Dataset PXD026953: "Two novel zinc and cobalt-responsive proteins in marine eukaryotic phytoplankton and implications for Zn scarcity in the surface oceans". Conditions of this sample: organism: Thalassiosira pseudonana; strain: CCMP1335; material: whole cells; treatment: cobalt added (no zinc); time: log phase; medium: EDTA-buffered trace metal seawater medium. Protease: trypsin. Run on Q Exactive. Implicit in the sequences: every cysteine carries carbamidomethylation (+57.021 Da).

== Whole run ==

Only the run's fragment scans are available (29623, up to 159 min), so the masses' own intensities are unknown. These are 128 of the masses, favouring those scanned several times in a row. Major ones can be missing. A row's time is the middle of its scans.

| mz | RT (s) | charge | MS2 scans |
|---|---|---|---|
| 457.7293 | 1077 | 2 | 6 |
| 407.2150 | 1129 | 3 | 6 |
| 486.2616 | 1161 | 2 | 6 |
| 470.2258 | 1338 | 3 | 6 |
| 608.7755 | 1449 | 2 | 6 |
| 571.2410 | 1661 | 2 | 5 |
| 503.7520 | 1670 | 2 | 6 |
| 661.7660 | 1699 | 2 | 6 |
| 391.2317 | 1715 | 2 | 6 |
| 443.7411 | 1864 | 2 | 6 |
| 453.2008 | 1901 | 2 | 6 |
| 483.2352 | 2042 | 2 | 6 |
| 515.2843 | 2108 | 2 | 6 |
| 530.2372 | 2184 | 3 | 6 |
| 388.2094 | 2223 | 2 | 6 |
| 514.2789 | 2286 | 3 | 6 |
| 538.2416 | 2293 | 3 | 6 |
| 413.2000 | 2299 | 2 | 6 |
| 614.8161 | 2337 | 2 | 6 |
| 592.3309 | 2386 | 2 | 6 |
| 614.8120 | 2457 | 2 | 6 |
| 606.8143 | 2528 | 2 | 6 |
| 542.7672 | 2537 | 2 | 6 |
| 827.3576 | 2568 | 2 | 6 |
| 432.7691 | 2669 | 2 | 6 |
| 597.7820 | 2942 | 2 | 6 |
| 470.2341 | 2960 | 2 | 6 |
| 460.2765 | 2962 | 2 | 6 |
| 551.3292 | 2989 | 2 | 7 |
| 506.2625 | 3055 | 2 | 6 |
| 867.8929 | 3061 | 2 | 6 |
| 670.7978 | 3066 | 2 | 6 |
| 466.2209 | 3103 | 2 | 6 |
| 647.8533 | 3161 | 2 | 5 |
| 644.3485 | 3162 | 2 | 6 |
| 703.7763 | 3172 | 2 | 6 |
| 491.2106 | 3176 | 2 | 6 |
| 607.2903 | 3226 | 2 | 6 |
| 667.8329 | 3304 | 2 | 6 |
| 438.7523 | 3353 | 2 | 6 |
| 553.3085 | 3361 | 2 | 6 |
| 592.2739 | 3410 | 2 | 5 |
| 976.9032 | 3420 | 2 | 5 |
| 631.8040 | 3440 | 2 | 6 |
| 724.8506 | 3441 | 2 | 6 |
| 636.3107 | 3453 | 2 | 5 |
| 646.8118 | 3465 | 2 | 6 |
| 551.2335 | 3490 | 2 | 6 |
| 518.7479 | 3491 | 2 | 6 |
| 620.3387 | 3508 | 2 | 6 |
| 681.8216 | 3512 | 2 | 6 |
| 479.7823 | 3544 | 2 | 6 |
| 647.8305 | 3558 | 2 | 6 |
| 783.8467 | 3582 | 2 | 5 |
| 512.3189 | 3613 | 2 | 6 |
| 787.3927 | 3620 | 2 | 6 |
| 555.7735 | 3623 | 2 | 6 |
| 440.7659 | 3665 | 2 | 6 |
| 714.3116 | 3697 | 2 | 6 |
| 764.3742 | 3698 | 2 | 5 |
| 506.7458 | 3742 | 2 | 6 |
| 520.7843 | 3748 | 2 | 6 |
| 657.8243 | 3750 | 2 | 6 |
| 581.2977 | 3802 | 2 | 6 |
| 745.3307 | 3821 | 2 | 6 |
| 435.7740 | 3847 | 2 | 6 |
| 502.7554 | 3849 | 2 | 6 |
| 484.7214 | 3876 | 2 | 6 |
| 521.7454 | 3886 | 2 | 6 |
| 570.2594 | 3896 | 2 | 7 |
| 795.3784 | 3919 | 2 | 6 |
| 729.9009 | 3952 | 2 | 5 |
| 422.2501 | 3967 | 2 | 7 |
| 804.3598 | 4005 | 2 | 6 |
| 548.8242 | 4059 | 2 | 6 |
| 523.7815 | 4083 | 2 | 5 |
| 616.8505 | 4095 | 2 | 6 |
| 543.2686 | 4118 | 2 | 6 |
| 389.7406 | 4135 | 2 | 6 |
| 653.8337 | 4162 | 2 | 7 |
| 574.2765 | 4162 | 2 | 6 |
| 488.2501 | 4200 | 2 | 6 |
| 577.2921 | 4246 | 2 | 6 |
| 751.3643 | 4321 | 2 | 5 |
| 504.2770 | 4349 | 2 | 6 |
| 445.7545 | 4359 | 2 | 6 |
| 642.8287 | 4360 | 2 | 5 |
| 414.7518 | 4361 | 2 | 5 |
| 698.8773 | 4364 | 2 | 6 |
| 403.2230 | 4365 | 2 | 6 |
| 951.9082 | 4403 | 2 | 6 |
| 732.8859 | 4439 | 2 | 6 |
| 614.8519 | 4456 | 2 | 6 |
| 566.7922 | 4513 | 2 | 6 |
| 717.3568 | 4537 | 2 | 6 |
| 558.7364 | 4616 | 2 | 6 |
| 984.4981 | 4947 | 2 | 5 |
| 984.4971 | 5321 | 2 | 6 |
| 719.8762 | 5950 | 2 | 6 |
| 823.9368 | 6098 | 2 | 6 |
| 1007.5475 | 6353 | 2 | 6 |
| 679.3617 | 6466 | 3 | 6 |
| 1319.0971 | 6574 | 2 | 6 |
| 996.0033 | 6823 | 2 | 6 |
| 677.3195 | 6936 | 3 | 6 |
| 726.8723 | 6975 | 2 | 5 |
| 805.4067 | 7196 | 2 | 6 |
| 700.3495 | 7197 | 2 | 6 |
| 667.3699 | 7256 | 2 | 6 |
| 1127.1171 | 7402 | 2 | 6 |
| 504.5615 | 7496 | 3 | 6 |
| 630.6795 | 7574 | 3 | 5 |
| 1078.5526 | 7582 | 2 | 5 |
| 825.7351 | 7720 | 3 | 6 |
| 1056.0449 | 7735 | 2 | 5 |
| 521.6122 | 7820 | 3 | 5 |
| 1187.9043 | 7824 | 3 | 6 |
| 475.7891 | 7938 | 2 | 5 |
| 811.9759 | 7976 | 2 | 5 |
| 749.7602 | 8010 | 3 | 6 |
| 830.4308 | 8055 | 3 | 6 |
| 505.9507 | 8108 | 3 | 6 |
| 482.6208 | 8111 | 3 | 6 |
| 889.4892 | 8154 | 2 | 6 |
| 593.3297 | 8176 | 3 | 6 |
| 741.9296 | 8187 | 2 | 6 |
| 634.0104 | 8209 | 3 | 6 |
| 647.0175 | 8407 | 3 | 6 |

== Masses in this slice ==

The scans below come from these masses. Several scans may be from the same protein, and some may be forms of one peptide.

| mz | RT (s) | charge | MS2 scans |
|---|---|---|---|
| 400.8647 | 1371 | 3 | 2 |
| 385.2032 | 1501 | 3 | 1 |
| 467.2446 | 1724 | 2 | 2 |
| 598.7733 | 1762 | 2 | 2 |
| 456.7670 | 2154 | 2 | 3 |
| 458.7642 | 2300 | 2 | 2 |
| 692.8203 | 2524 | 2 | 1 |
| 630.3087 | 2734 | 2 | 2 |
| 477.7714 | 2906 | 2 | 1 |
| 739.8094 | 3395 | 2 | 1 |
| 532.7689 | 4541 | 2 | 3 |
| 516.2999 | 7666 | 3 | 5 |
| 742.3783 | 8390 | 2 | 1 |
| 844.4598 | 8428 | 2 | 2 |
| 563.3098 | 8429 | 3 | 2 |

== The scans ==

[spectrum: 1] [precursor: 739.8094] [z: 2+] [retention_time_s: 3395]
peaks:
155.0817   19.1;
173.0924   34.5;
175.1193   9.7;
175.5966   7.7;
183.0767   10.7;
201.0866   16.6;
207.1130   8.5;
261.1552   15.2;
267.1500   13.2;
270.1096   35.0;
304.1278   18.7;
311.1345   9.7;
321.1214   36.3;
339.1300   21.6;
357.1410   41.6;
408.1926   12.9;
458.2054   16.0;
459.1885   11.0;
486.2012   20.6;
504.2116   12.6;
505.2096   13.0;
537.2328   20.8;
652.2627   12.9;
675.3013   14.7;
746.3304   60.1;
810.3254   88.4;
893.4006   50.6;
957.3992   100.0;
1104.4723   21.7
Peak labels: [(173.0924, "a2"), (183.0767, "b2-H2O"), (201.0866, "b2"), (261.1552, "y2"), (270.1096, "b3-H2O"), (357.1410, "b4-H2O"), (408.1926, "y3"), (504.2116, "b5-H2O"), (537.2328, "y4"), (652.2627, "y5"), (746.3304, "y7-CH4SO"), (810.3254, "y7"), (893.4006, "y8-CH4SO"), (957.3992, "y8"), (1104.4723, "y9")]
Best match: EASSFFASDEM[Oxidation]NK (secure, 99%)
From: Delta carbonic anhydrase (deltaCA, W8VYH0, Thalassiosira pseudonana)

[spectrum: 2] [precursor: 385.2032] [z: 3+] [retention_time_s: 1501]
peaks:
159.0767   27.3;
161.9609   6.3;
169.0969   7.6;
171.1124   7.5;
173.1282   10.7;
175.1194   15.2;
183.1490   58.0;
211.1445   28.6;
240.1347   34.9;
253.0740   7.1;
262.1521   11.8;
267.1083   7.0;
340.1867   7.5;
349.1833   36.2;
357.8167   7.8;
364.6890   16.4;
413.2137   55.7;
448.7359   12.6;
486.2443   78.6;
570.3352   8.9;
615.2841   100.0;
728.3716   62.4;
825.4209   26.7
Peak labels: [(159.0767, "b2"), (169.0969, "int. AP"), (171.1124, "int. VA"), (175.1194, "y1"), (183.1490, "int. PL-CO"), (211.1445, "int. PL"), (240.1347, "b3-H2O"), (262.1521, "y2"), (267.1083, "int. EH"), (340.1867, "int. PLE"), (349.1833, "y3"), (364.6890, "y6 2+"), (413.2137, "y7 2+"), (448.7359, "y8 2+"), (486.2443, "y4"), (615.2841, "y5"), (728.3716, "y6"), (825.4209, "y7")]
Best match: GTVAPLEHSSR (secure, 99%)
From: transketolase (TKT1, B8BQU3, Thalassiosira pseudonana)

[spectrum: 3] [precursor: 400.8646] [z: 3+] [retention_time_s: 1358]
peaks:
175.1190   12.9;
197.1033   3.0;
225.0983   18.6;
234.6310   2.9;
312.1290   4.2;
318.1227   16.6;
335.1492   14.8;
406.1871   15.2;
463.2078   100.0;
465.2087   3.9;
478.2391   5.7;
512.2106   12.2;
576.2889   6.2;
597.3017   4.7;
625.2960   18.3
Peak labels: [(175.1190, "y1"), (197.1033, "int. SH-CO"), (225.0983, "int. SH"), (312.1290, "int. SHS"), (318.1227, "y2-NH3"), (335.1492, "y2"), (406.1871, "y3"), (463.2078, "y4"), (478.2391, "b5-H2O"), (576.2889, "y5"), (597.3017, "a6"), (625.2960, "b6")]
Best match: ISHSAEIGACR (secure, 99%)
From: V-type h-ATPase subunit (THAPSDRAFT_29117, B8C6R8, Thalassiosira pseudonana)

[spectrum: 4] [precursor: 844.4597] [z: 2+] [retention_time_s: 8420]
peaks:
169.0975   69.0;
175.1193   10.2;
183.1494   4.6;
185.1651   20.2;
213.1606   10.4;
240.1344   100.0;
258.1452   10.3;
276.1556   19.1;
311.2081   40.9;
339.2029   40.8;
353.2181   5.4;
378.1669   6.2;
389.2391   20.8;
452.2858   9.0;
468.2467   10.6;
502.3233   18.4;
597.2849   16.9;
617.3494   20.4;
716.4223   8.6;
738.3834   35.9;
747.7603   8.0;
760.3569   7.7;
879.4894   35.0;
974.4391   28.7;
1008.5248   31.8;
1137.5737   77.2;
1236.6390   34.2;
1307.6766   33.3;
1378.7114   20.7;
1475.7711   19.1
Peak labels: [(169.0975, "int. PA"), (185.1651, "a2"), (213.1606, "b2"), (240.1344, "int. PAA"), (258.1452, "y2-H2O"), (276.1556, "y2"), (339.2029, "int. PAAV"), (353.2181, "int. LPAA"), (378.1669, "int. YVD"), (389.2391, "y3"), (452.2858, "b5"), (468.2467, "int. PAAVE"), (502.3233, "y4"), (597.2849, "int. PAAVEE"), (617.3494, "y5"), (716.4223, "y6"), (738.3834, "y13 2+"), (879.4894, "y7"), (1008.5248, "y8"), (1137.5737, "y9"), (1236.6390, "y10"), (1307.6766, "y11"), (1378.7114, "y12"), (1475.7711, "y13")]
Best match: VLPAAVEEYVDIIEK (secure, 99%)
From: V-type h-ATPase subunit (THAPSDRAFT_29117, B8C6R8, Thalassiosira pseudonana)

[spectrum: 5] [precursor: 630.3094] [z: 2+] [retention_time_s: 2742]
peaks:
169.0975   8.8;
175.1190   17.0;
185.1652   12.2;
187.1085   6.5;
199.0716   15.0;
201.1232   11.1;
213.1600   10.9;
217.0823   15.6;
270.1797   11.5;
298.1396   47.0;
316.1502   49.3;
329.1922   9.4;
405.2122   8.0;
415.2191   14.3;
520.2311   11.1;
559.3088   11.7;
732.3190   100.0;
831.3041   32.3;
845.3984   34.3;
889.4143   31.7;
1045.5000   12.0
Peak labels: [(169.0975, "b2-H2O"), (175.1190, "y1"), (185.1652, "int. VI-CO"), (187.1085, "b2"), (199.0716, "int. SE-H2O"), (213.1600, "int. VI"), (217.0823, "int. SE"), (298.1396, "b3-H2O"), (316.1502, "b3"), (405.2122, "y3"), (415.2191, "b4"), (520.2311, "y4"), (732.3190, "y6"), (845.3984, "y7")]
Best match: VSEVIPDDTER (secure, 99%)
From: ADP,ATP carrier protein (NTT6, B8CBQ4, Thalassiosira pseudonana)

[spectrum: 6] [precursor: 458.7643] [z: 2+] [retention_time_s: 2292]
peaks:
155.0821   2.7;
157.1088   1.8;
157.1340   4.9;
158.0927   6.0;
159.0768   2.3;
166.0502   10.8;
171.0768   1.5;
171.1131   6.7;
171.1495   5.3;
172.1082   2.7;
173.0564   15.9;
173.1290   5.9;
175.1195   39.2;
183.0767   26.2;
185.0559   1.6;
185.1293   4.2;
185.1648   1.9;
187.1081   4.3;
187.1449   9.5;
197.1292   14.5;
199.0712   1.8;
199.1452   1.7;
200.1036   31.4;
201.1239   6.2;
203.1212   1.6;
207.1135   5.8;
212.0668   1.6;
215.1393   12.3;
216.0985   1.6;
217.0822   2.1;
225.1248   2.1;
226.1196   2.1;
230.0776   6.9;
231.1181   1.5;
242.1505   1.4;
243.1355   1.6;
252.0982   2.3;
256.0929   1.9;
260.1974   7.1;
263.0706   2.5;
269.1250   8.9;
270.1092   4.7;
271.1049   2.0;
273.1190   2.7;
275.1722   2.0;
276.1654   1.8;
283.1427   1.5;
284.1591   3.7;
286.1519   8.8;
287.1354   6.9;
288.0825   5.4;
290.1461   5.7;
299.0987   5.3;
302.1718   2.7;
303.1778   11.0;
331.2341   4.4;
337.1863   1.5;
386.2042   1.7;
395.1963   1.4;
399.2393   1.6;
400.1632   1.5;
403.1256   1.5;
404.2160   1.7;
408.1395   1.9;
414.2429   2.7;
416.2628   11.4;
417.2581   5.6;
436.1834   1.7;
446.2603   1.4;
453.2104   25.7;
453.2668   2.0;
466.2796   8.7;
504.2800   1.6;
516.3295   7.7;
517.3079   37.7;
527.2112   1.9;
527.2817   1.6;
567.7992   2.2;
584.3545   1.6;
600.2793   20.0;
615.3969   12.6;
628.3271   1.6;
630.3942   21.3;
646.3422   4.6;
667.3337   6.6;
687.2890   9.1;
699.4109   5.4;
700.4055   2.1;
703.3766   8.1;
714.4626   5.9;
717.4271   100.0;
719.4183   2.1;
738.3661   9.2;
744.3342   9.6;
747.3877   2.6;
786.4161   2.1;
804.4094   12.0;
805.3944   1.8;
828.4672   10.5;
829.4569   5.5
Peak labels: [(157.1088, "y1-H2O"), (158.0927, "y1-NH3"), (172.1082, "a2"), (173.1290, "int. SL-CO"), (175.1195, "y1"), (183.0767, "b2-NH3"), (187.1449, "int. LT-CO"), (197.1292, "int. LT-H2O"), (200.1036, "b2"), (201.1239, "int. SL"), (215.1393, "int. LT"), (216.0985, "int. QS"), (242.1505, "int. LQ"), (269.1250, "b3-H2O"), (270.1092, "b3-NH3"), (284.1591, "int. SLT-H2O"), (286.1519, "y2-NH3"), (287.1354, "b3"), (302.1718, "int. SLT"), (303.1778, "y2"), (399.2393, "y3-NH3"), (414.2429, "y7-H2O 2+"), (416.2628, "y3"), (517.3079, "y4"), (630.3942, "y5"), (699.4109, "y6-H2O"), (700.4055, "y6-NH3"), (717.4271, "y6")]
Best match: AQSLTLQR (secure, 99%)
From: RL24, ribosomal protein 24 60S large ribosomal subunit (RL24, B8BXX5, Thalassiosira pseudonana)

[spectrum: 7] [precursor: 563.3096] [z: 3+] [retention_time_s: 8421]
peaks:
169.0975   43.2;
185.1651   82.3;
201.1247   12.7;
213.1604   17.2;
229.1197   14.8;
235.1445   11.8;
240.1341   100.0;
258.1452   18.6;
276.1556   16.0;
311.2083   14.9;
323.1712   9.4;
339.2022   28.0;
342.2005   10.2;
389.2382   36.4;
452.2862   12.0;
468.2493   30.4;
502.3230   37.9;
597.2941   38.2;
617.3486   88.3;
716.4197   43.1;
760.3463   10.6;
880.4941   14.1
The same neutral mass as scan 4, at another charge and at about the same time. Shared peaks include scan 4's b2, b5, y2, y3, y4, y5 and y6.
Peak labels: [(169.0975, "int. PA"), (185.1651, "a2"), (201.1247, "int. VE-CO"), (213.1604, "b2"), (229.1197, "int. VE"), (240.1341, "int. PAA"), (258.1452, "y2-H2O"), (276.1556, "y2"), (339.2022, "int. PAAV"), (342.2005, "int. DII"), (389.2382, "y3"), (452.2862, "b5"), (502.3230, "y4"), (617.3486, "y5"), (716.4197, "y6")]
Best match: VLPAAVEEYVDIIEK (secure, 99%)
From: V-type h-ATPase subunit (THAPSDRAFT_29117, B8C6R8, Thalassiosira pseudonana)

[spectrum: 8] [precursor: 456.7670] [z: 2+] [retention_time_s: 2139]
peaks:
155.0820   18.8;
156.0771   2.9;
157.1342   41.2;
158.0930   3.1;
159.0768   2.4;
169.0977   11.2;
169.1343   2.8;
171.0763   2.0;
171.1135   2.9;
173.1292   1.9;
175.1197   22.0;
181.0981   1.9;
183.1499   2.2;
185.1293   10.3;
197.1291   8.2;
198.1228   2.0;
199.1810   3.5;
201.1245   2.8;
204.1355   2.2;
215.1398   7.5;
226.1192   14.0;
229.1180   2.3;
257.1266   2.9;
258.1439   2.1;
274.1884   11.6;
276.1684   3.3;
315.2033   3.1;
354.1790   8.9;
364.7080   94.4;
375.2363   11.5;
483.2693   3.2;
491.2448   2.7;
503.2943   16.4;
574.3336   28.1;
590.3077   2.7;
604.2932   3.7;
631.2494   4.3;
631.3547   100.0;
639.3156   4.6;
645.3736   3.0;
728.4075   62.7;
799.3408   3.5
Peak labels: [(155.0820, "int. PG"), (157.1342, "a2"), (158.0930, "y1-NH3"), (173.1292, "int. VT-CO"), (175.1197, "y1"), (185.1293, "b2"), (201.1245, "int. VT"), (226.1192, "int. PGA"), (257.1266, "int. GAQ"), (276.1684, "y2"), (354.1790, "int. PGAQ"), (364.7080, "y7 2+"), (375.2363, "y3"), (503.2943, "y4"), (574.3336, "y5"), (631.3547, "y6"), (728.4075, "y7")]
Best match: ALPGAQVTR (secure, 99%)
From: Uncharacterized protein (THAPSDRAFT_10741, B8CED8, Thalassiosira pseudonana)

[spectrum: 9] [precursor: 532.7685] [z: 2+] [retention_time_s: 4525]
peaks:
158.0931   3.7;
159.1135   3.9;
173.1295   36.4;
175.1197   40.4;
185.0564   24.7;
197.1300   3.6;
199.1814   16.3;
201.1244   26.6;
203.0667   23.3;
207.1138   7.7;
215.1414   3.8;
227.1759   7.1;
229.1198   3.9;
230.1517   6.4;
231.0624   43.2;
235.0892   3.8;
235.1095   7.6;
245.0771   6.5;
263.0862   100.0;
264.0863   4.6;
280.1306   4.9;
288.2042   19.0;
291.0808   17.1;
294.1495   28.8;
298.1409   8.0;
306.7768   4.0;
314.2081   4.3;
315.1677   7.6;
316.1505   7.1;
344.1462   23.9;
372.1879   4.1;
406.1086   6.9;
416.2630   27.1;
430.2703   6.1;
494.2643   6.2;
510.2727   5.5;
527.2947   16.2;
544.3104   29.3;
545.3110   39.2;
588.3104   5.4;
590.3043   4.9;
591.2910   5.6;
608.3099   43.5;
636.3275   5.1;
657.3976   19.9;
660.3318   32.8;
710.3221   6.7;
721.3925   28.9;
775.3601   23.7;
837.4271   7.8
Peak labels: [(203.0667, "a2"), (230.1517, "y2-CH4SO"), (231.0624, "b2"), (294.1495, "y2"), (315.1677, "int. LNS"), (316.1505, "a3"), (344.1462, "b3"), (430.2703, "y4-CH4SO"), (494.2643, "y4"), (544.3104, "y5-CH4SO"), (590.3043, "y5-H2O"), (608.3099, "y5"), (657.3976, "y6-CH4SO"), (721.3925, "y6")]
Best match: DDLLNSLM[Oxidation]K (secure, 99%)
From: V-type h-ATPase subunit (THAPSDRAFT_29117, B8C6R8, Thalassiosira pseudonana)

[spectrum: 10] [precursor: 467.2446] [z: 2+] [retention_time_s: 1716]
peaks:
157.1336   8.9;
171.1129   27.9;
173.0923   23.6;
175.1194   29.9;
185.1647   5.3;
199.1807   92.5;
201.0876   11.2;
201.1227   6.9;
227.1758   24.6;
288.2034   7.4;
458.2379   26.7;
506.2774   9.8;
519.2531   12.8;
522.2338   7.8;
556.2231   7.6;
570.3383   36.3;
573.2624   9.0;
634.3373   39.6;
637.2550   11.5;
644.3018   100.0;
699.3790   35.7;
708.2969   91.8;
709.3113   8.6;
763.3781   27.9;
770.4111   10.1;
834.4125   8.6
Peak labels: [(171.1129, "b2"), (175.1194, "y1"), (288.2034, "y2"), (458.2379, "parent-H2O 2+"), (506.2774, "y4"), (570.3383, "y6-CH4SO"), (634.3373, "y6"), (699.3790, "y7-CH4SO"), (763.3781, "y7"), (834.4125, "y8")]
Best match: VAEGAAM[Oxidation]LR (secure, 99%)
From: pyridoxal 5'-phosphate synthase (glutamine hydrolyzing) (THAPSDRAFT_42612, B8LCW9, Thalassiosira pseudonana)

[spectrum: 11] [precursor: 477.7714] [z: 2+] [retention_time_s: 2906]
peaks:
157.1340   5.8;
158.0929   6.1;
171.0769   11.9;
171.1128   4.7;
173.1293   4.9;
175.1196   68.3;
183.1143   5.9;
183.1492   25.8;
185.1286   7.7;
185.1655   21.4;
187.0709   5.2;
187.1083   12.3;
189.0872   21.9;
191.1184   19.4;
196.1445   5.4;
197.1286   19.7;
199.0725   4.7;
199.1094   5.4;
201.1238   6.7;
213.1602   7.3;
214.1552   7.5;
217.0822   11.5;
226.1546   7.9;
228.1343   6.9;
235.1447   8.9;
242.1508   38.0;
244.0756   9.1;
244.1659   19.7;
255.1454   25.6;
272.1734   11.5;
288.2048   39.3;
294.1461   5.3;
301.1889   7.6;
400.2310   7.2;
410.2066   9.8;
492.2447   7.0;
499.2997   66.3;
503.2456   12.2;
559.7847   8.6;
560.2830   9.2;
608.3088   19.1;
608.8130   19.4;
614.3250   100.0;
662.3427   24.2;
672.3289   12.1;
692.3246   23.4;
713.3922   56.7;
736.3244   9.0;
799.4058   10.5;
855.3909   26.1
Peak labels: [(158.0929, "y1-NH3"), (171.1128, "int. GL"), (175.1196, "y1"), (185.1655, "int. LV-CO"), (213.1602, "int. LV"), (214.1552, "a3"), (228.1343, "int. VQ"), (242.1508, "b3"), (255.1454, "y2-NH3"), (272.1734, "y2"), (400.2310, "y3"), (499.2997, "y4"), (614.3250, "y5"), (713.3922, "y6")]
Best match: AGLVDVQPR (secure, 99%)
From: glutamine--tRNA ligase (THAPSDRAFT_260900, B8BQK8, Thalassiosira pseudonana)

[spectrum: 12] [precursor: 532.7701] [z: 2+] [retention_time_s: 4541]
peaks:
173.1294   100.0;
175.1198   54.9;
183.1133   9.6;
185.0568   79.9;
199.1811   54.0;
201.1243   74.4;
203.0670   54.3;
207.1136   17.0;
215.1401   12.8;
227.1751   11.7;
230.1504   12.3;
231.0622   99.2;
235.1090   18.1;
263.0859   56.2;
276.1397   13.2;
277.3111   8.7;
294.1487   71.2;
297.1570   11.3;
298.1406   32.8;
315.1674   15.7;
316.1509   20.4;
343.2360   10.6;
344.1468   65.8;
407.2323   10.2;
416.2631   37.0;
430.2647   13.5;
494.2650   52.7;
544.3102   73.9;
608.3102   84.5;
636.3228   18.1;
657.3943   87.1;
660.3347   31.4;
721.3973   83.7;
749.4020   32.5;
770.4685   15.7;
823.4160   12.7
Same precursor as scan 9 and at about the same time. The peaks in common include scan 9's b2, b3, y2, y4, y5 and y6.
Peak labels: [(203.0670, "a2"), (230.1504, "y2-CH4SO"), (231.0622, "b2"), (276.1397, "y2-H2O"), (294.1487, "y2"), (297.1570, "int. LNS-H2O"), (315.1674, "int. LNS"), (316.1509, "a3"), (343.2360, "y3-CH4SO"), (344.1468, "b3"), (407.2323, "y3"), (430.2647, "y4-CH4SO"), (494.2650, "y4"), (544.3102, "y5-CH4SO"), (608.3102, "y5"), (657.3943, "y6-CH4SO"), (721.3973, "y6")]
Best match: DDLLNSLM[Oxidation]K (secure, 99%)
From: V-type h-ATPase subunit (THAPSDRAFT_29117, B8C6R8, Thalassiosira pseudonana)

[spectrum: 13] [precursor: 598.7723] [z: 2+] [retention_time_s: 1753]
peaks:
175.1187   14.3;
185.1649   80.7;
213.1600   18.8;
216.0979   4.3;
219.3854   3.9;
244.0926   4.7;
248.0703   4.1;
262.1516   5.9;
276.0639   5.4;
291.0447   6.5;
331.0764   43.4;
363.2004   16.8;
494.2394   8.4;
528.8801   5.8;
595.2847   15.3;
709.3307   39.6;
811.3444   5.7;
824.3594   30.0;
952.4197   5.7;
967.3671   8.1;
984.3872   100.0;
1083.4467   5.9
Peak labels: [(175.1187, "y1"), (185.1649, "a2"), (213.1600, "b2"), (216.0979, "int. NT"), (248.0703, "int. CD-CO"), (262.1516, "y2"), (276.0639, "int. CD"), (363.2004, "y3"), (494.2394, "y4"), (595.2847, "y5"), (709.3307, "y6"), (824.3594, "y7"), (967.3671, "y8-NH3"), (984.3872, "y8"), (1083.4467, "y9")]
Best match: IVCDNTMTSR (secure, 99%)
From: V-type h-ATPase subunit (THAPSDRAFT_29117, B8C6R8, Thalassiosira pseudonana)

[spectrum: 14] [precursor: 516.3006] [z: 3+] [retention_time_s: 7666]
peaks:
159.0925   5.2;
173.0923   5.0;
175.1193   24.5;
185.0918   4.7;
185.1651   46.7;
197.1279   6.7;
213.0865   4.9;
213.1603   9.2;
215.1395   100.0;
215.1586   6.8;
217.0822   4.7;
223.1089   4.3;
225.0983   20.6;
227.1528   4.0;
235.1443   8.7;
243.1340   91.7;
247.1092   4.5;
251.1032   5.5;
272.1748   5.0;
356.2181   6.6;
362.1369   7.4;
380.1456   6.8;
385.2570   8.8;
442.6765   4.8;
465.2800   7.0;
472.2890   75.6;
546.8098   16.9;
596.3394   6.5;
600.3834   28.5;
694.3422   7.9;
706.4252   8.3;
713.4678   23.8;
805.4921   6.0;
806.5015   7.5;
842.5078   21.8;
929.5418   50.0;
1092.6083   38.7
Peak labels: [(175.1193, "y1"), (185.0918, "int. PS"), (185.1651, "int. LV-CO"), (213.1603, "int. LV"), (215.1395, "a2"), (217.0822, "int. SE"), (223.1089, "int. YS-CO"), (243.1340, "b2"), (251.1032, "int. YS"), (356.2181, "b3"), (362.1369, "int. YSE-H2O"), (380.1456, "int. YSE"), (465.2800, "y8 2+"), (472.2890, "y4"), (546.8098, "y9 2+"), (596.3394, "y10 2+"), (600.3834, "y5"), (713.4678, "y6"), (842.5078, "y7"), (929.5418, "y8"), (1092.6083, "y9")]
Best match: LELVYSELKPSIR (secure, 99%)
From: V-type h-ATPase subunit (THAPSDRAFT_29117, B8C6R8, Thalassiosira pseudonana)

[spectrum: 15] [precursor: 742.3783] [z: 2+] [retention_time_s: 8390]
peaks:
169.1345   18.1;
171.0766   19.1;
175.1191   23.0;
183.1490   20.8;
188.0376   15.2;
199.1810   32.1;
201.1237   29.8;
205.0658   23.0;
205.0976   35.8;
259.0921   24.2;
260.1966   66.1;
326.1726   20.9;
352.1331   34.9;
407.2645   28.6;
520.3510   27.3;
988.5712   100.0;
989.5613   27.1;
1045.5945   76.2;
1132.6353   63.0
Peak labels: [(205.0658, "int. GM[Oxidation]"), (205.0976, "b2"), (259.0921, "int. EE"), (260.1966, "y2"), (352.1331, "b3"), (407.2645, "y3"), (520.3510, "y4"), (988.5712, "y8"), (1045.5945, "y9"), (1132.6353, "y10")]
Best match: FGM[Oxidation]SGPLEELFIK (secure, 99%)
From: transketolase (TKT1, B8BQU3, Thalassiosira pseudonana)

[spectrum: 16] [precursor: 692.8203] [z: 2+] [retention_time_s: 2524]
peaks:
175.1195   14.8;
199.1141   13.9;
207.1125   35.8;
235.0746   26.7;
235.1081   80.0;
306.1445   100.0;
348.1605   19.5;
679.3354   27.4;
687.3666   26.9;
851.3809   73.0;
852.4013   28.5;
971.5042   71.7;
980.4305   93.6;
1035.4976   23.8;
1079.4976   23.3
Peak labels: [(175.1195, "y1"), (207.1125, "a2"), (235.1081, "b2"), (306.1445, "b3"), (679.3354, "y7"), (851.3809, "y9"), (980.4305, "y10"), (1079.4976, "y11")]
Best match: SFAVEGDTTGASSR (probable, 90%)
From: peptidylprolyl isomerase (THAPSDRAFT_22497, B8C0Q4, Thalassiosira pseudonana)

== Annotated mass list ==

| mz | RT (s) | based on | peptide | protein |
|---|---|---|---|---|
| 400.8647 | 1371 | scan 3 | ISHSAEIGACR | V-type h-ATPase subunit (B8C6R8) |
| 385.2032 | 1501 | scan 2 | GTVAPLEHSSR | TKT1 |
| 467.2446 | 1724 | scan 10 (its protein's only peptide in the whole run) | VAEGAAM[Oxidation]LR | pyridoxal 5'-phosphate synthase (glutamine hydrolyzing) (B8LCW9) (rests on one peptide) |
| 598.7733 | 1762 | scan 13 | IVCDNTMTSR | V-type h-ATPase subunit (B8C6R8) |
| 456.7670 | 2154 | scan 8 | ALPGAQVTR | Uncharacterized protein (B8CED8) |
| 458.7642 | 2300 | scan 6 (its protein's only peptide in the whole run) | AQSLTLQR | RL24 (rests on one peptide) |
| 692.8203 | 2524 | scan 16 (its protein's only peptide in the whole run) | SFAVEGDTTGASSR | peptidylprolyl isomerase (B8C0Q4) (rests on one peptide) |
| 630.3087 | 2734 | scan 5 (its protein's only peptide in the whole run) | VSEVIPDDTER | NTT6 (rests on one peptide) |
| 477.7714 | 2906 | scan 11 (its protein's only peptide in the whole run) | AGLVDVQPR | glutamine--tRNA ligase (B8BQK8) (rests on one peptide) |
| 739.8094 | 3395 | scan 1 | EASSFFASDEM[Oxidation]NK | deltaCA |
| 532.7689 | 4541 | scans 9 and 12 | DDLLNSLM[Oxidation]K | V-type h-ATPase subunit (B8C6R8) |
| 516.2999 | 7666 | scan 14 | LELVYSELKPSIR | V-type h-ATPase subunit (B8C6R8) |
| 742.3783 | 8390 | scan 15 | FGM[Oxidation]SGPLEELFIK | TKT1 |
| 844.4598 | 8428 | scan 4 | VLPAAVEEYVDIIEK | V-type h-ATPase subunit (B8C6R8) |
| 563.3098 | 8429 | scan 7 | VLPAAVEEYVDIIEK | V-type h-ATPase subunit (B8C6R8) |

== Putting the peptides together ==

- Scans 2 and 15: 2 peptides of transketolase (TKT1, B8BQU3, Thalassiosira pseudonana). These scans cover residues 553-563 and 664-676 of its 719 residues.
- Scans 3, 4, 7, 9, 12, 13 and 14: 5 peptides of V-type h-ATPase subunit (THAPSDRAFT_29117, B8C6R8, Thalassiosira pseudonana). These scans cover residues 56-66, 74-82, 132-146 and 183-205 of its 212 residues.